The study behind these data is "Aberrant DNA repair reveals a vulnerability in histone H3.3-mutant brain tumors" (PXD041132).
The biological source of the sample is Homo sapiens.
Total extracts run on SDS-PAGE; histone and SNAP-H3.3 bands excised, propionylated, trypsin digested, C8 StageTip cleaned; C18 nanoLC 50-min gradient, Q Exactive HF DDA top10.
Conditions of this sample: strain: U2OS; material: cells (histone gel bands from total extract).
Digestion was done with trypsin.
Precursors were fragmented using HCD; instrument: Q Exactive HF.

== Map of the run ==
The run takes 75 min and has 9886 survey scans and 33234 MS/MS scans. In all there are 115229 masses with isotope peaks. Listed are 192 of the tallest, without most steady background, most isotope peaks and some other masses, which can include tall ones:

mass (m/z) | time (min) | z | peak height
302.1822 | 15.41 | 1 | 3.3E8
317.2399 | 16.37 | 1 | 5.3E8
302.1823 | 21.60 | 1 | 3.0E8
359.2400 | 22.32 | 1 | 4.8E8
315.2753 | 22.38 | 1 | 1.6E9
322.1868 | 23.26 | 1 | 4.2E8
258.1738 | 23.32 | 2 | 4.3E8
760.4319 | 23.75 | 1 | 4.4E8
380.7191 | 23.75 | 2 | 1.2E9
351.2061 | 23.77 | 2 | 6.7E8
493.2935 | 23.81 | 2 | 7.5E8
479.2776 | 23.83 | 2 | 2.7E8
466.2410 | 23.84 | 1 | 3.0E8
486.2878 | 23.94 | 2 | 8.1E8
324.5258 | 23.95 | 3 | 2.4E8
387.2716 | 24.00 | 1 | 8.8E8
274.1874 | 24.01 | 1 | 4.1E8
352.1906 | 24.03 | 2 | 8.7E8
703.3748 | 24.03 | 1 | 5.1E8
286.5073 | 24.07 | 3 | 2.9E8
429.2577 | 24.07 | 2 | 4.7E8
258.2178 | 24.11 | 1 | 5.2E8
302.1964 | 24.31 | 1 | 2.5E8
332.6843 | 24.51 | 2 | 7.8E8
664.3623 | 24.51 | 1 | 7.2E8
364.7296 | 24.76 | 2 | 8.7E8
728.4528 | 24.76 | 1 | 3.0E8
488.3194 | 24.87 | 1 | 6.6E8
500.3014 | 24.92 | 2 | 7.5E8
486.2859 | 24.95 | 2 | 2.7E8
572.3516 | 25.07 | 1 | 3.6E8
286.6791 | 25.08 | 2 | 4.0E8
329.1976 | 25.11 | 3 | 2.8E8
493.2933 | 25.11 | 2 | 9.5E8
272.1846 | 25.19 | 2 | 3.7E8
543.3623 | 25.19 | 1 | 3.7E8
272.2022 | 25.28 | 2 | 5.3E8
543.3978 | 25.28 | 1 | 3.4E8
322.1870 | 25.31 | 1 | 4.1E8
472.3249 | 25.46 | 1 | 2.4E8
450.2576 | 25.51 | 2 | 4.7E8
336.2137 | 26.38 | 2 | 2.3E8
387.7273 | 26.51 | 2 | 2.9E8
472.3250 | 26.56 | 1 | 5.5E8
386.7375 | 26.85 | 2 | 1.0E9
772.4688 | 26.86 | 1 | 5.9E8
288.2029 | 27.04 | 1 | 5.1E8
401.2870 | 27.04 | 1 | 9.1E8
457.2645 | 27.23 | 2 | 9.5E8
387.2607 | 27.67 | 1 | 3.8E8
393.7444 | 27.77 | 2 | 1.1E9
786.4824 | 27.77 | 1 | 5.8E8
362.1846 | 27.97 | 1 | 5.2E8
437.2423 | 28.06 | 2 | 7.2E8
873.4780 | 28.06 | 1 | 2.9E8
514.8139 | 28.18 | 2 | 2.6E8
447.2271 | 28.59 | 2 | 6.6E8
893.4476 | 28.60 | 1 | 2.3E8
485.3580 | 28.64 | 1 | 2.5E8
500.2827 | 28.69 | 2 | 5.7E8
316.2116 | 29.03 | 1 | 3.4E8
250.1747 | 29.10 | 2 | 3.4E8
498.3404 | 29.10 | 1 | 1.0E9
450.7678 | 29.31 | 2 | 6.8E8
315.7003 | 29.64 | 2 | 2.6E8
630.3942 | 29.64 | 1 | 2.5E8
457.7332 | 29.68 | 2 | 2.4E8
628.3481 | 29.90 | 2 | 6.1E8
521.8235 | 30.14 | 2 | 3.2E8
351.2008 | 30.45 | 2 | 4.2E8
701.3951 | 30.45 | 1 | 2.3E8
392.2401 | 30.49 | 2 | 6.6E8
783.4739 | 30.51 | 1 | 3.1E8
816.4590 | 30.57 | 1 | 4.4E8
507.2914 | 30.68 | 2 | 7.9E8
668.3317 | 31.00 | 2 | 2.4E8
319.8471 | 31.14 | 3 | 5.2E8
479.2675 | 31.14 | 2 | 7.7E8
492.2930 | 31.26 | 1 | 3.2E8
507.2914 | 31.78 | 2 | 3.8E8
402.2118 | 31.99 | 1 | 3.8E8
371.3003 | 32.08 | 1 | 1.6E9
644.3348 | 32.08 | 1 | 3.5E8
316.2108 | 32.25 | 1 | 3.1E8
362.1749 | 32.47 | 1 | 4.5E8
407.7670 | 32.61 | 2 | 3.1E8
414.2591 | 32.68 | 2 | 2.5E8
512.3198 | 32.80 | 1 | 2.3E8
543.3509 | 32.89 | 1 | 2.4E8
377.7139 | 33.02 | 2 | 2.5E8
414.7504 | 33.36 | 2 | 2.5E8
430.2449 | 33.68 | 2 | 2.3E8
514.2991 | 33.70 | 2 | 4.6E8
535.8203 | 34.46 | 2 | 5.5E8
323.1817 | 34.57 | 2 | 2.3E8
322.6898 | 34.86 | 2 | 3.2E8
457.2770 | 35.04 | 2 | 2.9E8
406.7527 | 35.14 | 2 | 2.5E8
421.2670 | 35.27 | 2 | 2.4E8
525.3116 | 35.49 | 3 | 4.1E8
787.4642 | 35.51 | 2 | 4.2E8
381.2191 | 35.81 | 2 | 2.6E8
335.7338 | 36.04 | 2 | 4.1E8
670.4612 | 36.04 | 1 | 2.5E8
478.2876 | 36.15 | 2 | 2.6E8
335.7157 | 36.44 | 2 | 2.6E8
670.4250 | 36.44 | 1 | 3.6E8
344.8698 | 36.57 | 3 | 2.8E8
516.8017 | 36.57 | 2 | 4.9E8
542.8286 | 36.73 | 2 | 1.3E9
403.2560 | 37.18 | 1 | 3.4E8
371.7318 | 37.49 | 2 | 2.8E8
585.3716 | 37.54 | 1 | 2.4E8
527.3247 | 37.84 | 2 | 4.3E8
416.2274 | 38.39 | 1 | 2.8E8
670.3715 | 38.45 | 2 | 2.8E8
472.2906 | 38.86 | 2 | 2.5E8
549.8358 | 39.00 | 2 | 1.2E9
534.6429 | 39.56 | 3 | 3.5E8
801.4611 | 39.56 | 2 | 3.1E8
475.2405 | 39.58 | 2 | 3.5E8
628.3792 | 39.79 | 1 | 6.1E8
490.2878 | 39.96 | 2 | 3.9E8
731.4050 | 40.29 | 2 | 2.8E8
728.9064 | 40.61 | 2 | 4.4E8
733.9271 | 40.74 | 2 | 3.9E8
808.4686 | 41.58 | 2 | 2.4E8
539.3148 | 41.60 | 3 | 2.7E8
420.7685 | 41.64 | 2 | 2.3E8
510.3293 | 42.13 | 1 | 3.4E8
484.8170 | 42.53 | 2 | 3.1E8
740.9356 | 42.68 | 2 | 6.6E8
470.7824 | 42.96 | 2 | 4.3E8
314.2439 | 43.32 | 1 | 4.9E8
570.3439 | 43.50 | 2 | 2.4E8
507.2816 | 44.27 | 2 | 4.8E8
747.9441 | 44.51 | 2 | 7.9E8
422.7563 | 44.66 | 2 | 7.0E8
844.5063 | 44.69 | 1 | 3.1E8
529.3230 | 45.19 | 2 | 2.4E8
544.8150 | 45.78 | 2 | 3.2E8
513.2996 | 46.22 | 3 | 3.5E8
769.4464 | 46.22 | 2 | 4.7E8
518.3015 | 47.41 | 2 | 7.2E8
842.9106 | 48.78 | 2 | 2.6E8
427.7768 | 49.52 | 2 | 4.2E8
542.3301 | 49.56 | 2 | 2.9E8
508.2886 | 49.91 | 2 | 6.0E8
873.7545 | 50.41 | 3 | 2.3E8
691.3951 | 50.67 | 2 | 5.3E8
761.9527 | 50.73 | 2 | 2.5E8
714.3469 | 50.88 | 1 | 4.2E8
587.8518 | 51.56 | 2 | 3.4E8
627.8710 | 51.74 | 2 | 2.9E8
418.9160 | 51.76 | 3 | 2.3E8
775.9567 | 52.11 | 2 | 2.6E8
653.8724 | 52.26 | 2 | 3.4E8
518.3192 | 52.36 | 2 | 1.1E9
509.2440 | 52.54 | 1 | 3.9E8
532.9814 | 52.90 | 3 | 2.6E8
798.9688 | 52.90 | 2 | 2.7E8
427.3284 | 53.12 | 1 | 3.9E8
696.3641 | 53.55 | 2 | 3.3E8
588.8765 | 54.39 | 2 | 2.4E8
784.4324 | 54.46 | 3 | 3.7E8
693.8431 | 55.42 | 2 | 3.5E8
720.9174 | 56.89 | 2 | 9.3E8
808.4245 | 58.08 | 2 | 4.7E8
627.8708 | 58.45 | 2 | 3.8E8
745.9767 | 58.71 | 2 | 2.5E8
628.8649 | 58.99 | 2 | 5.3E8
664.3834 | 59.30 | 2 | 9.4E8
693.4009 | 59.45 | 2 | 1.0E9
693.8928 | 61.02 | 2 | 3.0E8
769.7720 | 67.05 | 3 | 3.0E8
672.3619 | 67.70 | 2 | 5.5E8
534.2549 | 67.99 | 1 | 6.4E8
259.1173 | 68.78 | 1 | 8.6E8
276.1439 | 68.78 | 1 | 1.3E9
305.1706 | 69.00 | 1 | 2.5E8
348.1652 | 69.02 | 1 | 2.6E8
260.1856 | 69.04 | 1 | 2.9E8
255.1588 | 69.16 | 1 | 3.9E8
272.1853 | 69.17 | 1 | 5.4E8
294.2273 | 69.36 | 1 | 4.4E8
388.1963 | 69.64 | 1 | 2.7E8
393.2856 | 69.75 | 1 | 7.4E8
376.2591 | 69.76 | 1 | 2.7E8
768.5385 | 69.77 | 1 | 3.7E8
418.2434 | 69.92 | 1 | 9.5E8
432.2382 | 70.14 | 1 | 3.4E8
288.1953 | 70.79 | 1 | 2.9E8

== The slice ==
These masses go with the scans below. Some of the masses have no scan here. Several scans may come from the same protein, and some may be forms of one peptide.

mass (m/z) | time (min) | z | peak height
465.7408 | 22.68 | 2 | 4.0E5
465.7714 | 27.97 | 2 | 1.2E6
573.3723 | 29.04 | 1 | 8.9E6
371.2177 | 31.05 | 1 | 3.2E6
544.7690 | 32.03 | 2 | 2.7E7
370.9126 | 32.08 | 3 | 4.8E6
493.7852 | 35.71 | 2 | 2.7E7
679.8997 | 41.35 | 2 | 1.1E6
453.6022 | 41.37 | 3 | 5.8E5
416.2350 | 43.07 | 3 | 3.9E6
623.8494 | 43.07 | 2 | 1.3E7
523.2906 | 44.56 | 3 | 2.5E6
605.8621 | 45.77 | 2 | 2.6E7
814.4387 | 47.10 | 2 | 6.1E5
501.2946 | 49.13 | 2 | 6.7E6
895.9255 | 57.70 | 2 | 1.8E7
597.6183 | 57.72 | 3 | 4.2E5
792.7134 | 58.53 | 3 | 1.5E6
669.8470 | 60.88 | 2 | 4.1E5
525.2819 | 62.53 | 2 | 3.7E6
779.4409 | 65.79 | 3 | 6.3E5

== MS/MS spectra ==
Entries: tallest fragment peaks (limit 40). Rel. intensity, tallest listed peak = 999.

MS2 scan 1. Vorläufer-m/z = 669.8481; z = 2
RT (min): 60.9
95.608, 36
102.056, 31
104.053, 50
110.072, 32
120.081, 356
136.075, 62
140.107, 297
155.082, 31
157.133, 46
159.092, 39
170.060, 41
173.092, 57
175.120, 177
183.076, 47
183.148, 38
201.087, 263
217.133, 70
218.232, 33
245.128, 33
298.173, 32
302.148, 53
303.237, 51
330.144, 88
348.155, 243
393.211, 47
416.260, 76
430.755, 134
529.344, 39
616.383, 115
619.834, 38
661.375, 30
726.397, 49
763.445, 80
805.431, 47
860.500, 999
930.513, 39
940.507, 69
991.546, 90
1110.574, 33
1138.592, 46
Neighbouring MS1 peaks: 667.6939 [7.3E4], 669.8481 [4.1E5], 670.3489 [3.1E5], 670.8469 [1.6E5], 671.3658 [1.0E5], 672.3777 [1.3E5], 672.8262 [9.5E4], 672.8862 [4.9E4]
Fragment assignments:
102.056,a1
104.053,immonium M
120.081,immonium F
173.092,a2
175.120,y1
183.076,b2-H2O
201.087,b2
217.133,internal PF-CO
245.128,internal PF
330.144,b3-H2O
348.155,b3
416.260,y3
430.755,y7 2+
529.344,y4
616.383,y5
763.445,y6
860.500,y7
991.546,y8
1138.592,y9
Rank 1: EAFMPFSIGK[Propionyl]R
Match probability: 90%
Source protein: Cytochrome P450 2J2 (CYP2J2, P51589)

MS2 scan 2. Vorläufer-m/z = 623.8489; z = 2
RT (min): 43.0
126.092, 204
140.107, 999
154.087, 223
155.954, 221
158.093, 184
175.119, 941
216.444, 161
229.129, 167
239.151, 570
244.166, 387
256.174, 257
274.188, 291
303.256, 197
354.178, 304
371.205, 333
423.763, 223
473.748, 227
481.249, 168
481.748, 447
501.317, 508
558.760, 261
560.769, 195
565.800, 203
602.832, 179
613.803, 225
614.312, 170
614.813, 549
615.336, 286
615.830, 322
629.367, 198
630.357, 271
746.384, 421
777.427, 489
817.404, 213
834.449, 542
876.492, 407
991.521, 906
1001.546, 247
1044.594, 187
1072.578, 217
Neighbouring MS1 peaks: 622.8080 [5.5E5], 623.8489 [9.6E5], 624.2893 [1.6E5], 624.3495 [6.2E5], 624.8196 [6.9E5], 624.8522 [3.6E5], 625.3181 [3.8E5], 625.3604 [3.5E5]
Fragment assignments:
158.093,y1-NH3
175.119,y1
229.129,y2-NH3
239.151,b2-NH3
256.174,b2
354.178,b3-NH3
371.205,b3
501.317,y4
565.800,y9-NH3 2+
615.336,precursor-NH3 2+
630.357,y5
746.384,b6
777.427,y6
876.492,y7
991.521,y8
1001.546,b8
1072.578,b9
Rank 1: VRDVFEAK[Propionyl]AR
Match probability: 90%
Source protein: Inosine-5'-monophosphate dehydrogenase 2 (IMPDH2, P12268)

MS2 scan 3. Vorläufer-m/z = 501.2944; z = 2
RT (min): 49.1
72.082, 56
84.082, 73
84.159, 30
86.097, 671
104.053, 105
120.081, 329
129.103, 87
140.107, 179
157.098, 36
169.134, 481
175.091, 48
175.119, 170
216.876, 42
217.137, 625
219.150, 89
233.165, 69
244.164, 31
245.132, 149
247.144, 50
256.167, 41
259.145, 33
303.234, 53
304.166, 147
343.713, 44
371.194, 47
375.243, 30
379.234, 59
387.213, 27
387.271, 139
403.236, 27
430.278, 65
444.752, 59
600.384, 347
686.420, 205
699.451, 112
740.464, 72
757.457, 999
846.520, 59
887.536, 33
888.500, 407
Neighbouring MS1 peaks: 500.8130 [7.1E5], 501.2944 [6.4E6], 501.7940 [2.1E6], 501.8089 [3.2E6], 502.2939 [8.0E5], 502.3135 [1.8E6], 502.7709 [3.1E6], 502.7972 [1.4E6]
Fragment assignments:
72.082,immonium V
86.097,immonium L/I
104.053,immonium M
175.119,y1
217.137,a2
245.132,b2
256.167,internal AK[Propionyl]
343.713,y5 2+
371.194,internal AK[Propionyl]D
379.234,y6 2+
387.271,y3
444.752,y7 2+
686.420,y5
757.457,y6
888.500,y7
Rank 1: IMAK[Propionyl]DLVR
Match probability: 85%
Source protein: Charged multivesicular body protein 2a (CHMP2A, O43633)

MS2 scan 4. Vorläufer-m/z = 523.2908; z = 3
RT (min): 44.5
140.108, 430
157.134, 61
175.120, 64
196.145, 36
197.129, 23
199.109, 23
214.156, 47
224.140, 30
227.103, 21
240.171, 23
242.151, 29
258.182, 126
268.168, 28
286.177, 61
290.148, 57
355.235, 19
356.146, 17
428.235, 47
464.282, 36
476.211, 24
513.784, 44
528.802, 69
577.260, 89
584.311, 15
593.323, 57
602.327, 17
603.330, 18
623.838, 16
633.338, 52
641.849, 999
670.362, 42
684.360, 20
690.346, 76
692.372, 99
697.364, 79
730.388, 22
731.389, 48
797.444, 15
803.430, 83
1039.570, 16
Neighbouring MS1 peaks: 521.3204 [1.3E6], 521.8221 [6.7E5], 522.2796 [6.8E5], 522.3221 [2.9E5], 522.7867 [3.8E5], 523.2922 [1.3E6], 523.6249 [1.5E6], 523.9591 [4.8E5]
Fragment assignments:
157.134,a1
175.120,y1
199.109,internal TP
227.103,internal PE
258.182,a2
268.168,b2-H2O
286.177,b2
355.235,a3
356.146,internal PEE
428.235,y10 3+
464.282,y7 2+
528.802,y8 2+
584.311,y9-H2O 2+
593.323,y9 2+
641.849,y10 2+
684.360,y5-NH3
692.372,y11 2+
797.444,y6-NH3
1039.570,y8-NH3
Rank 1: K[Propionyl]TPEELLRQNQR
Match probability: 90%
Source protein: Charged multivesicular body protein 2a (CHMP2A, O43633)

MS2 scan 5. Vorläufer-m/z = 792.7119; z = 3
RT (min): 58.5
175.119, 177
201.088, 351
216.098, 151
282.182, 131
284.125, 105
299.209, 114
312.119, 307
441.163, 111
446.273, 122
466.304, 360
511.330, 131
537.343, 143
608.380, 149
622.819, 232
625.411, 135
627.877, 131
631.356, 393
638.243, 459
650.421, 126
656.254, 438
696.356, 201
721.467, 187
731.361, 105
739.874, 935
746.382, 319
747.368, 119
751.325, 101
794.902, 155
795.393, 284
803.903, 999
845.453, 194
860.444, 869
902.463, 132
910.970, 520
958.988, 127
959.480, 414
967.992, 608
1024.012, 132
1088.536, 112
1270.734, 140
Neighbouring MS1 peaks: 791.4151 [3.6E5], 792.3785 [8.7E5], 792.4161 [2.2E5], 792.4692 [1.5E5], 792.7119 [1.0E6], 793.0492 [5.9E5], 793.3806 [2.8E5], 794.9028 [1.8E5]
Fragment assignments:
175.119,y1
201.088,internal EA
216.098,internal QS
312.119,b3-H2O
441.163,b4-H2O
446.273,y4
622.819,y11 2+
631.356,y6
696.356,y12 2+
731.361,y13-NH3 2+
739.874,y13 2+
746.382,y7
794.902,y14-H2O 2+
795.393,y14-NH3 2+
803.903,y14 2+
845.453,y8
860.444,y15 2+
902.463,y16-NH3 2+
910.970,y16 2+
959.480,y17 2+
1088.536,y10
Rank 1: EEAEN[Ammonia-loss]TLQSFRQDVDNASLAR
Match probability: 40%
Source protein: Vimentin (VIM, P08670), if the peptide is right

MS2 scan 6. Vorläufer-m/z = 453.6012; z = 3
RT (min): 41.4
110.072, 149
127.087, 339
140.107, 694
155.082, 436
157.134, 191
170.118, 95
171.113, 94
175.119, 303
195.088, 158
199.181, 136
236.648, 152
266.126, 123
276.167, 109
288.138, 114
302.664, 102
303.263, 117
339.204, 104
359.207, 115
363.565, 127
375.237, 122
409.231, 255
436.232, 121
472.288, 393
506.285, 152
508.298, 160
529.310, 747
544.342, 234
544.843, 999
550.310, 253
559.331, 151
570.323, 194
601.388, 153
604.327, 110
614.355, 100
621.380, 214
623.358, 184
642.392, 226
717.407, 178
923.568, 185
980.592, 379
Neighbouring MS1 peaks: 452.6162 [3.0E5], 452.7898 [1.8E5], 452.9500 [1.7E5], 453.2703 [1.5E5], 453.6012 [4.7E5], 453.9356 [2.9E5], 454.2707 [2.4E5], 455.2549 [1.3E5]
Fragment assignments:
110.072,immonium H
127.087,internal GP-CO
155.082,internal GP
157.134,a2
171.113,internal LG
175.119,y1
195.088,internal GH
236.648,y4 2+
266.126,internal AGH
276.167,y2
339.204,internal GPK[Propionyl]
359.207,b7 2+
375.237,y3
436.232,b5
472.288,y4
529.310,y5
559.331,y10 2+
614.355,y12-H2O 2+
623.358,y12 2+
642.392,y6
717.407,b7
923.568,y8
980.592,y9
Rank 1: LAGHGPK[Propionyl]LGPVTR
Match probability: 90%
Source protein: Glycogen debranching enzyme (AGL, P35573)

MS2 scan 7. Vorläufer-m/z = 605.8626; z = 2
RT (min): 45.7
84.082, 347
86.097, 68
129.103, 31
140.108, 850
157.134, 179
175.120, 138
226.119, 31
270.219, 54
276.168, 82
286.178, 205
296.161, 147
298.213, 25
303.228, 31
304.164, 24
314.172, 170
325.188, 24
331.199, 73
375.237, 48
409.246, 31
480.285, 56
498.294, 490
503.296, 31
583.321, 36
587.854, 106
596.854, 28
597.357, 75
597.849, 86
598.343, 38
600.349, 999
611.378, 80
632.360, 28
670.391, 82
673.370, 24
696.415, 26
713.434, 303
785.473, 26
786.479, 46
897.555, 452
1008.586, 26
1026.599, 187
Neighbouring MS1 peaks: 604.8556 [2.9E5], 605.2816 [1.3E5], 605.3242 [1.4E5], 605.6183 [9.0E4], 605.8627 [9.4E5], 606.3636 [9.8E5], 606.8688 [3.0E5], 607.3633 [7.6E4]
Fragment assignments:
86.097,immonium L/I
157.134,a1
175.120,y1
226.119,internal PQ
270.219,internal K[Propionyl]L-CO
276.168,y2
286.178,a2
296.161,b2-H2O
298.213,internal K[Propionyl]L
314.172,b2
325.188,internal PQV
375.237,y3
480.285,b3-H2O
498.294,b3
503.296,y4
583.321,y5-NH3
596.854,precursor-H2O 2+
600.349,y5
611.378,b4
713.434,y6
897.555,y7
1008.586,y8-H2O
1026.599,y8
Rank 1: K[Propionyl]EK[Propionyl]LPQVTR
Match probability: 85%
Source protein: Actin-like protein 6A (ACTL6A, O96019)

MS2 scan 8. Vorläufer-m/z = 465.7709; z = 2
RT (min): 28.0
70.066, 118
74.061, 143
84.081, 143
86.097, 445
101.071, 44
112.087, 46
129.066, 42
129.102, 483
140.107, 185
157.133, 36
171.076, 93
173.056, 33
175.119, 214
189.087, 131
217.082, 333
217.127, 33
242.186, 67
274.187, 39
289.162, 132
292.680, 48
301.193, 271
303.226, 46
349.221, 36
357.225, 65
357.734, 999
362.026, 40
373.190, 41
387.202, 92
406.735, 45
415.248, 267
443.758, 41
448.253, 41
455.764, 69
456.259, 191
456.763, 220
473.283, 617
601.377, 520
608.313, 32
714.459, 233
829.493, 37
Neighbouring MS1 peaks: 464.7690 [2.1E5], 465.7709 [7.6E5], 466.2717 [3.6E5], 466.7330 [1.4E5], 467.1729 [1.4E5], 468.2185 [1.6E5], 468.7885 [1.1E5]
Fragment assignments:
74.061,a1
84.081,immonium K-NH3
86.097,immonium L/I
112.087,immonium R-NH3
175.119,y1
189.087,a2
217.082,b2
242.186,internal LK
289.162,y2
292.680,y4-NH3 2+
301.193,y4 2+
349.221,y5-NH3 2+
357.734,y5 2+
406.735,y6-NH3 2+
415.248,y6 2+
456.259,y3-NH3
456.763,precursor-H2O 2+
473.283,y3
601.377,y4
714.459,y5
829.493,y6
Rank 1: TDLKK[Propionyl]NR
Match probability: 90%
Source protein: Inosine-5'-monophosphate dehydrogenase 2 (IMPDH2, P12268) (or a close relative)

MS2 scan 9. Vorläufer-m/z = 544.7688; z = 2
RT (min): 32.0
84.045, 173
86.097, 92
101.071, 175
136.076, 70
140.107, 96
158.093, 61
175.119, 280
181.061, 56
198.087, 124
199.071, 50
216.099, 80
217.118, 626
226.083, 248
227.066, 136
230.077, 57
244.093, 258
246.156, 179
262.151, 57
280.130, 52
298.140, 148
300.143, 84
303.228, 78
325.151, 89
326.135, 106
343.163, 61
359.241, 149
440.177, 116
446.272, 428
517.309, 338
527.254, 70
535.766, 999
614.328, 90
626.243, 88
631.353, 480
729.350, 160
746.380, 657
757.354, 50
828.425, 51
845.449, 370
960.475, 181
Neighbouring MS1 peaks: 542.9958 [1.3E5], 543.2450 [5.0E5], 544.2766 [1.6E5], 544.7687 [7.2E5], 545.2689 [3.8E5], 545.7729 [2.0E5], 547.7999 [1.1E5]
Fragment assignments:
84.045,immonium Q-NH3
86.097,immonium L/I
101.071,a1
158.093,y1-NH3
175.119,y1
216.099,a2
226.083,b2-H2O
227.066,b2-NH3
230.077,internal DN
244.093,b2
246.156,y2
325.151,b3-H2O
326.135,b3-NH3
343.163,b3
359.241,y3
440.177,b4-H2O
446.272,y4
517.309,y5
535.766,precursor-H2O 2+
614.328,y6-NH3
626.243,b6-NH3
631.353,y6
729.350,y7-NH3
746.380,y7
828.425,y8-NH3
845.449,y8
960.475,y9
Rank 1: QDVDNASLAR
Match probability: 99%
Source protein: Vimentin (VIM, P08670)

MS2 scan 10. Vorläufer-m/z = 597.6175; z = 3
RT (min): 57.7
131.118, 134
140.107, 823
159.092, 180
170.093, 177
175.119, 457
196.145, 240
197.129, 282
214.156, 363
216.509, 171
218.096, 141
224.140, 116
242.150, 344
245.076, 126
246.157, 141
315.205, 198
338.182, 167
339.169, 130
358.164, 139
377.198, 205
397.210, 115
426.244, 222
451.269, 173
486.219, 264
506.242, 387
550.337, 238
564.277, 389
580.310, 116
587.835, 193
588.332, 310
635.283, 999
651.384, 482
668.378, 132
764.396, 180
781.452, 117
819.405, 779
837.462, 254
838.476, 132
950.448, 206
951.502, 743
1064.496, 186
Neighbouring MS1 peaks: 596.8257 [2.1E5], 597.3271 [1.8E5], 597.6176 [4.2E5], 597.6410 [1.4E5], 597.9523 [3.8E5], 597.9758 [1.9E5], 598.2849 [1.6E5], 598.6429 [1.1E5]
Fragment assignments:
175.119,y1
214.156,a2
224.140,b2-H2O
242.150,b2
245.076,internal DE
246.157,y2
339.169,b3-H2O
358.164,internal DEI
377.198,y3
486.219,b4
506.242,y4
635.283,y5
819.405,y6
950.448,y7
1064.496,y8
Rank 1: LQDEIQNMK[Propionyl]EEMAR
Match probability: 90%
Source protein: Vimentin (VIM, P08670)

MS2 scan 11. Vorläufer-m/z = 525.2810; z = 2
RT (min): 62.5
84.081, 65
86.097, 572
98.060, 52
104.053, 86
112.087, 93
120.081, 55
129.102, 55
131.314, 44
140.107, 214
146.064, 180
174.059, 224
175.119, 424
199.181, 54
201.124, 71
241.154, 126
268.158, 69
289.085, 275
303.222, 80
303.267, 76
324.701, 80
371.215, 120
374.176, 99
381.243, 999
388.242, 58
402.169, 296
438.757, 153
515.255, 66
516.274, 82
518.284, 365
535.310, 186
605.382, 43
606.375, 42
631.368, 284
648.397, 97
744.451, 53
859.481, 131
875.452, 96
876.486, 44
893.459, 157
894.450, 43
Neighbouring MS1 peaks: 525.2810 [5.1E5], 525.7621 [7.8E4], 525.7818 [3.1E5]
Fragment assignments:
86.097,immonium L/I
104.053,immonium M
112.087,immonium R-NH3
120.081,immonium F
146.064,a1
174.059,b1
175.119,y1
268.158,y4 2+
289.085,b2
324.701,y5 2+
371.215,y3-NH3
374.176,a3
381.243,y6 2+
388.242,y3
402.169,b3
438.757,y7 2+
515.255,b4
516.274,precursor-H2O 2+
518.284,y4-NH3
535.310,y4
631.368,y5-NH3
648.397,y5
744.451,y6-NH3
859.481,y7-NH3
875.452,b7
Rank 1: [Acetyl]-MDLLFGRR
Match probability: 99%
Source protein: Charged multivesicular body protein 2a (CHMP2A, O43633)

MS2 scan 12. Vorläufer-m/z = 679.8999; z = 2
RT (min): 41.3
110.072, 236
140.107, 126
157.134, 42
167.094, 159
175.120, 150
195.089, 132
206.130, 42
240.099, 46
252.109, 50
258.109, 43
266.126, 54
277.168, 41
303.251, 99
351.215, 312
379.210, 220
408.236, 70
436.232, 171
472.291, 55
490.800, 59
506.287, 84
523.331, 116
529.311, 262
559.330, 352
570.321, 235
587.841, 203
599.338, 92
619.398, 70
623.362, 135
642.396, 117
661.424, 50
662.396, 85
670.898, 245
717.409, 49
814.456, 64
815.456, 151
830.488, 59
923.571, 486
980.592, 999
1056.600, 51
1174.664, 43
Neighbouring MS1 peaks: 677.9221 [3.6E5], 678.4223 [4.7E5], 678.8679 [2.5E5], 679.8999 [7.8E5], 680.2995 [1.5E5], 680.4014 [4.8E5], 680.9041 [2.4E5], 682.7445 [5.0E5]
The same neutral mass as scan 6, at another charge and at about the same time. The peaks in common include scan 6's y1, y4, y5, y6, y8, y9, y10 2+ and y12 2+.
Fragment assignments:
110.072,immonium H
157.134,a2
167.094,internal GH-CO
175.120,y1
195.089,internal GH
252.109,internal GHG
266.126,internal AGH
351.215,a4
379.210,b4
408.236,a5
436.232,b5
472.291,y4
490.800,y9 2+
529.311,y5
559.330,y10 2+
587.841,y11 2+
623.362,y12 2+
642.396,y6
670.898,precursor-H2O 2+
717.409,b7
830.488,b8
923.571,y8
980.592,y9
1174.664,y11
Rank 1: LAGHGPK[Propionyl]LGPVTR
Match probability: 85%
Source protein: Glycogen debranching enzyme (AGL, P35573)

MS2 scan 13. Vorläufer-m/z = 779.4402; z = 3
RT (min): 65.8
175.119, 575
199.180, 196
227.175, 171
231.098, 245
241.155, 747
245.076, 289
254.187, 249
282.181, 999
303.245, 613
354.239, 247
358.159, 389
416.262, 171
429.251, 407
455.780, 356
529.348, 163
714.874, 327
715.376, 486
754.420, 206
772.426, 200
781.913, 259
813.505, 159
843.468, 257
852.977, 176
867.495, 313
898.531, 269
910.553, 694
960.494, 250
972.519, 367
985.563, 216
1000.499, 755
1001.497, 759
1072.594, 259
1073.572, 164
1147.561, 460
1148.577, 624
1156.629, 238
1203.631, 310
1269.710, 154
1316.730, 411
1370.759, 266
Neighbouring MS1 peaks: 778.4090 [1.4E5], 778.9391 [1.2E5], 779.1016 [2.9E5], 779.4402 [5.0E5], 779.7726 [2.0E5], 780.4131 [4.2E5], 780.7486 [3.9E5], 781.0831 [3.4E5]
Fragment assignments:
175.119,y1
245.076,b2
358.159,b3
416.262,y3
529.348,y4
754.420,y6-H2O
772.426,y6
843.468,y7
972.519,y8
1072.594,b20-NH3 2+
1156.629,y9
1269.710,y10
1370.759,y11
Rank 1: EDLVVAPAGITLK[Propionyl]EANEILQR selected as M+1
Match probability: 90%
Source protein: Inosine-5'-monophosphate dehydrogenase 2 (IMPDH2, P12268)

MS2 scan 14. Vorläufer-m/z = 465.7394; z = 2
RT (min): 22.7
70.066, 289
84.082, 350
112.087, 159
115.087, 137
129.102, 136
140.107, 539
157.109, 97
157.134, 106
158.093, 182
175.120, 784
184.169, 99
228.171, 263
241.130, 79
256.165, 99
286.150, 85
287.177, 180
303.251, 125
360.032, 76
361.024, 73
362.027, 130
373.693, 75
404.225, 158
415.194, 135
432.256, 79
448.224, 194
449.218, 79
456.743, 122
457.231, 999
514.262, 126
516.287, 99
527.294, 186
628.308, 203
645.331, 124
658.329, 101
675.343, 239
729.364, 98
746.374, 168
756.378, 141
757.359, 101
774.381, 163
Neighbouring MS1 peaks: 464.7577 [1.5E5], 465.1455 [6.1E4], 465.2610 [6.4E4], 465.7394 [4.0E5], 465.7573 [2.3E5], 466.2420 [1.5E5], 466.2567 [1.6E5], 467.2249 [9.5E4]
Fragment assignments:
112.087,immonium R-NH3
157.109,y1-H2O
158.093,y1-NH3
175.120,y1
286.150,b2
415.194,b3
456.743,precursor-H2O 2+
457.231,precursor-NH3 2+
514.262,b4
516.287,y4
628.308,b5
645.331,y5
756.378,b6
757.359,y6-NH3
774.381,y6
Rank 1: REEVNQR
Match probability: 99%
Source protein: Nuclear receptor-binding protein (NRBP1, Q9UHY1)

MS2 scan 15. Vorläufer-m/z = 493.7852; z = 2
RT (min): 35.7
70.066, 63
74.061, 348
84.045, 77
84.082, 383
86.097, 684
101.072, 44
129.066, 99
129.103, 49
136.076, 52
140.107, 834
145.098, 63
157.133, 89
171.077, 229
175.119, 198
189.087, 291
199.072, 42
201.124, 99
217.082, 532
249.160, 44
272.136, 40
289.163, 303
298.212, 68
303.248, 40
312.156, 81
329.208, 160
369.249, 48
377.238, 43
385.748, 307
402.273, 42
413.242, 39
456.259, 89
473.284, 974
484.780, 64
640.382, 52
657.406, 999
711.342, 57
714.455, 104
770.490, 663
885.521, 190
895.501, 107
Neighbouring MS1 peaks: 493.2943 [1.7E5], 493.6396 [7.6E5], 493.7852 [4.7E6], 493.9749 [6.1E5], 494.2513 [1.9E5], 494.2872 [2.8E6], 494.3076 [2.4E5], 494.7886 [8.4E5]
Relative to scan 8, this peptide measures about 56.03 Da heavier. Shared peaks include scan 8's b2, y1, y2 and y3. Shifted by that mass, divided by the ion's charge: that scan's y4 to 657.406, y4 2+ to 329.208, y5 to 770.490, y5 2+ to 385.748, y6 to 885.521.
Fragment assignments:
74.061,a1
86.097,immonium L/I
175.119,y1
189.087,a2
199.072,b2-H2O
217.082,b2
272.136,y2-NH3
289.163,y2
298.212,internal LK[Propionyl]
312.156,b3-H2O
329.208,y4 2+
369.249,internal K[Propionyl]K[Propionyl]
377.238,y5-NH3 2+
385.748,y5 2+
413.242,internal DLK[Propionyl]
456.259,y3-NH3
473.284,y3
484.780,precursor-H2O 2+
640.382,y4-NH3
657.406,y4
770.490,y5
885.521,y6
Rank 1: TDLK[Propionyl]K[Propionyl]NR
Match probability: 90%
Source protein: Inosine-5'-monophosphate dehydrogenase 2 (IMPDH2, P12268) (or a close relative)

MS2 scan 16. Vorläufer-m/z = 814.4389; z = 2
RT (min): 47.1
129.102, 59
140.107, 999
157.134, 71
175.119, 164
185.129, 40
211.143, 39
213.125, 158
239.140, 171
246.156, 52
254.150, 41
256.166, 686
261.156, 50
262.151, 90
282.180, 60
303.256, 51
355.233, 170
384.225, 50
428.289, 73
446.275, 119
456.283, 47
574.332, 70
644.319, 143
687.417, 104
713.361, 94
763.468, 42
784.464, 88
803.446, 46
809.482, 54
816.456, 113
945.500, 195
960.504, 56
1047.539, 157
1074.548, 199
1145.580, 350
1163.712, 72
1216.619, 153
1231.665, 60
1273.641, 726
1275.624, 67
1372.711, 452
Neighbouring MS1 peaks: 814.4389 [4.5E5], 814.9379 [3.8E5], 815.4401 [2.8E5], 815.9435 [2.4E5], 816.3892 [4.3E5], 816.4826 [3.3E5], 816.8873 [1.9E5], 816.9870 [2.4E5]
Fragment assignments:
175.119,y1
239.140,b2-NH3
256.166,b2
262.151,y2
355.233,b3
446.275,y3
574.332,y4
687.417,y5
816.456,y6
945.500,y7
1074.548,y8
1145.580,y9
1216.619,y10
1273.641,y11
1372.711,y12
Rank 1: AK[Propionyl]VGAAEEELQK[Propionyl]SR
Match probability: 90%
Source protein: Ribosome-binding protein 1 (RRBP1, Q9P2E9)

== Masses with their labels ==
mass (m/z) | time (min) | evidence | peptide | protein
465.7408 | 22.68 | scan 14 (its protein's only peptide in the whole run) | REEVNQR | NRBP1 (rests on one peptide)
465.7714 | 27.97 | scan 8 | TDLKK[Propionyl]NR | IMPDH2 (or a close relative)
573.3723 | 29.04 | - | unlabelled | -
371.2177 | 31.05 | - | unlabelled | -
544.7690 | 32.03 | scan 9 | QDVDNASLAR | VIM
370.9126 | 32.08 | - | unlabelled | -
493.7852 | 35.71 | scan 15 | TDLK[Propionyl]K[Propionyl]NR | IMPDH2 (or a close relative)
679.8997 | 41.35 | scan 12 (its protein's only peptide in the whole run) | LAGHGPK[Propionyl]LGPVTR | AGL (rests on one peptide)
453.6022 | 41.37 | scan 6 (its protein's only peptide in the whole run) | LAGHGPK[Propionyl]LGPVTR | AGL (rests on one peptide)
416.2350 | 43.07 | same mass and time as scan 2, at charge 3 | VRDVFEAK[Propionyl]AR | IMPDH2
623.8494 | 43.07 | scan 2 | VRDVFEAK[Propionyl]AR | IMPDH2
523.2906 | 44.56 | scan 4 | K[Propionyl]TPEELLRQNQR | CHMP2A
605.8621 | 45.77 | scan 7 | K[Propionyl]EK[Propionyl]LPQVTR | ACTL6A
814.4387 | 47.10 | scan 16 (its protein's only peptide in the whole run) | AK[Propionyl]VGAAEEELQK[Propionyl]SR | RRBP1 (rests on one peptide)
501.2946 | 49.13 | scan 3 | IMAK[Propionyl]DLVR | CHMP2A
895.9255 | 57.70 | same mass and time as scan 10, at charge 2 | LQDEIQNMK[Propionyl]EEMAR | VIM
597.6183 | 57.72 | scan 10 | LQDEIQNMK[Propionyl]EEMAR | VIM
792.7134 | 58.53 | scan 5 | EEAEN[Ammonia-loss]TLQSFRQDVDNASLAR (only a guess) | VIM, if the peptide is right
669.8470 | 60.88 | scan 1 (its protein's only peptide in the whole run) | EAFMPFSIGK[Propionyl]R | CYP2J2 (rests on one peptide)
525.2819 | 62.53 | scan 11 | [Acetyl]-MDLLFGRR | CHMP2A
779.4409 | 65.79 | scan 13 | EDLVVAPAGITLK[Propionyl]EANEILQR selected as M+1 | IMPDH2

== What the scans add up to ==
- Scans 2, 8, 13 and 15: 3 peptides of Inosine-5'-monophosphate dehydrogenase 2 (IMPDH2, P12268). These scans cover residues 127-136, 183-203 and 225-231 of its 514 residues. 1 of the peptides could also come from a close relative.
- Scans 3, 4 and 11: 3 peptides of Charged multivesicular body protein 2a (CHMP2A, O43633). These scans cover residues 1-20 and 61-68 of its 222 residues.
- Scans 9 and 10: 2 peptides of Vimentin (VIM, P08670). These scans cover residues 208-217 and 365-378 of its 466 residues. Scan 5 may belong here too.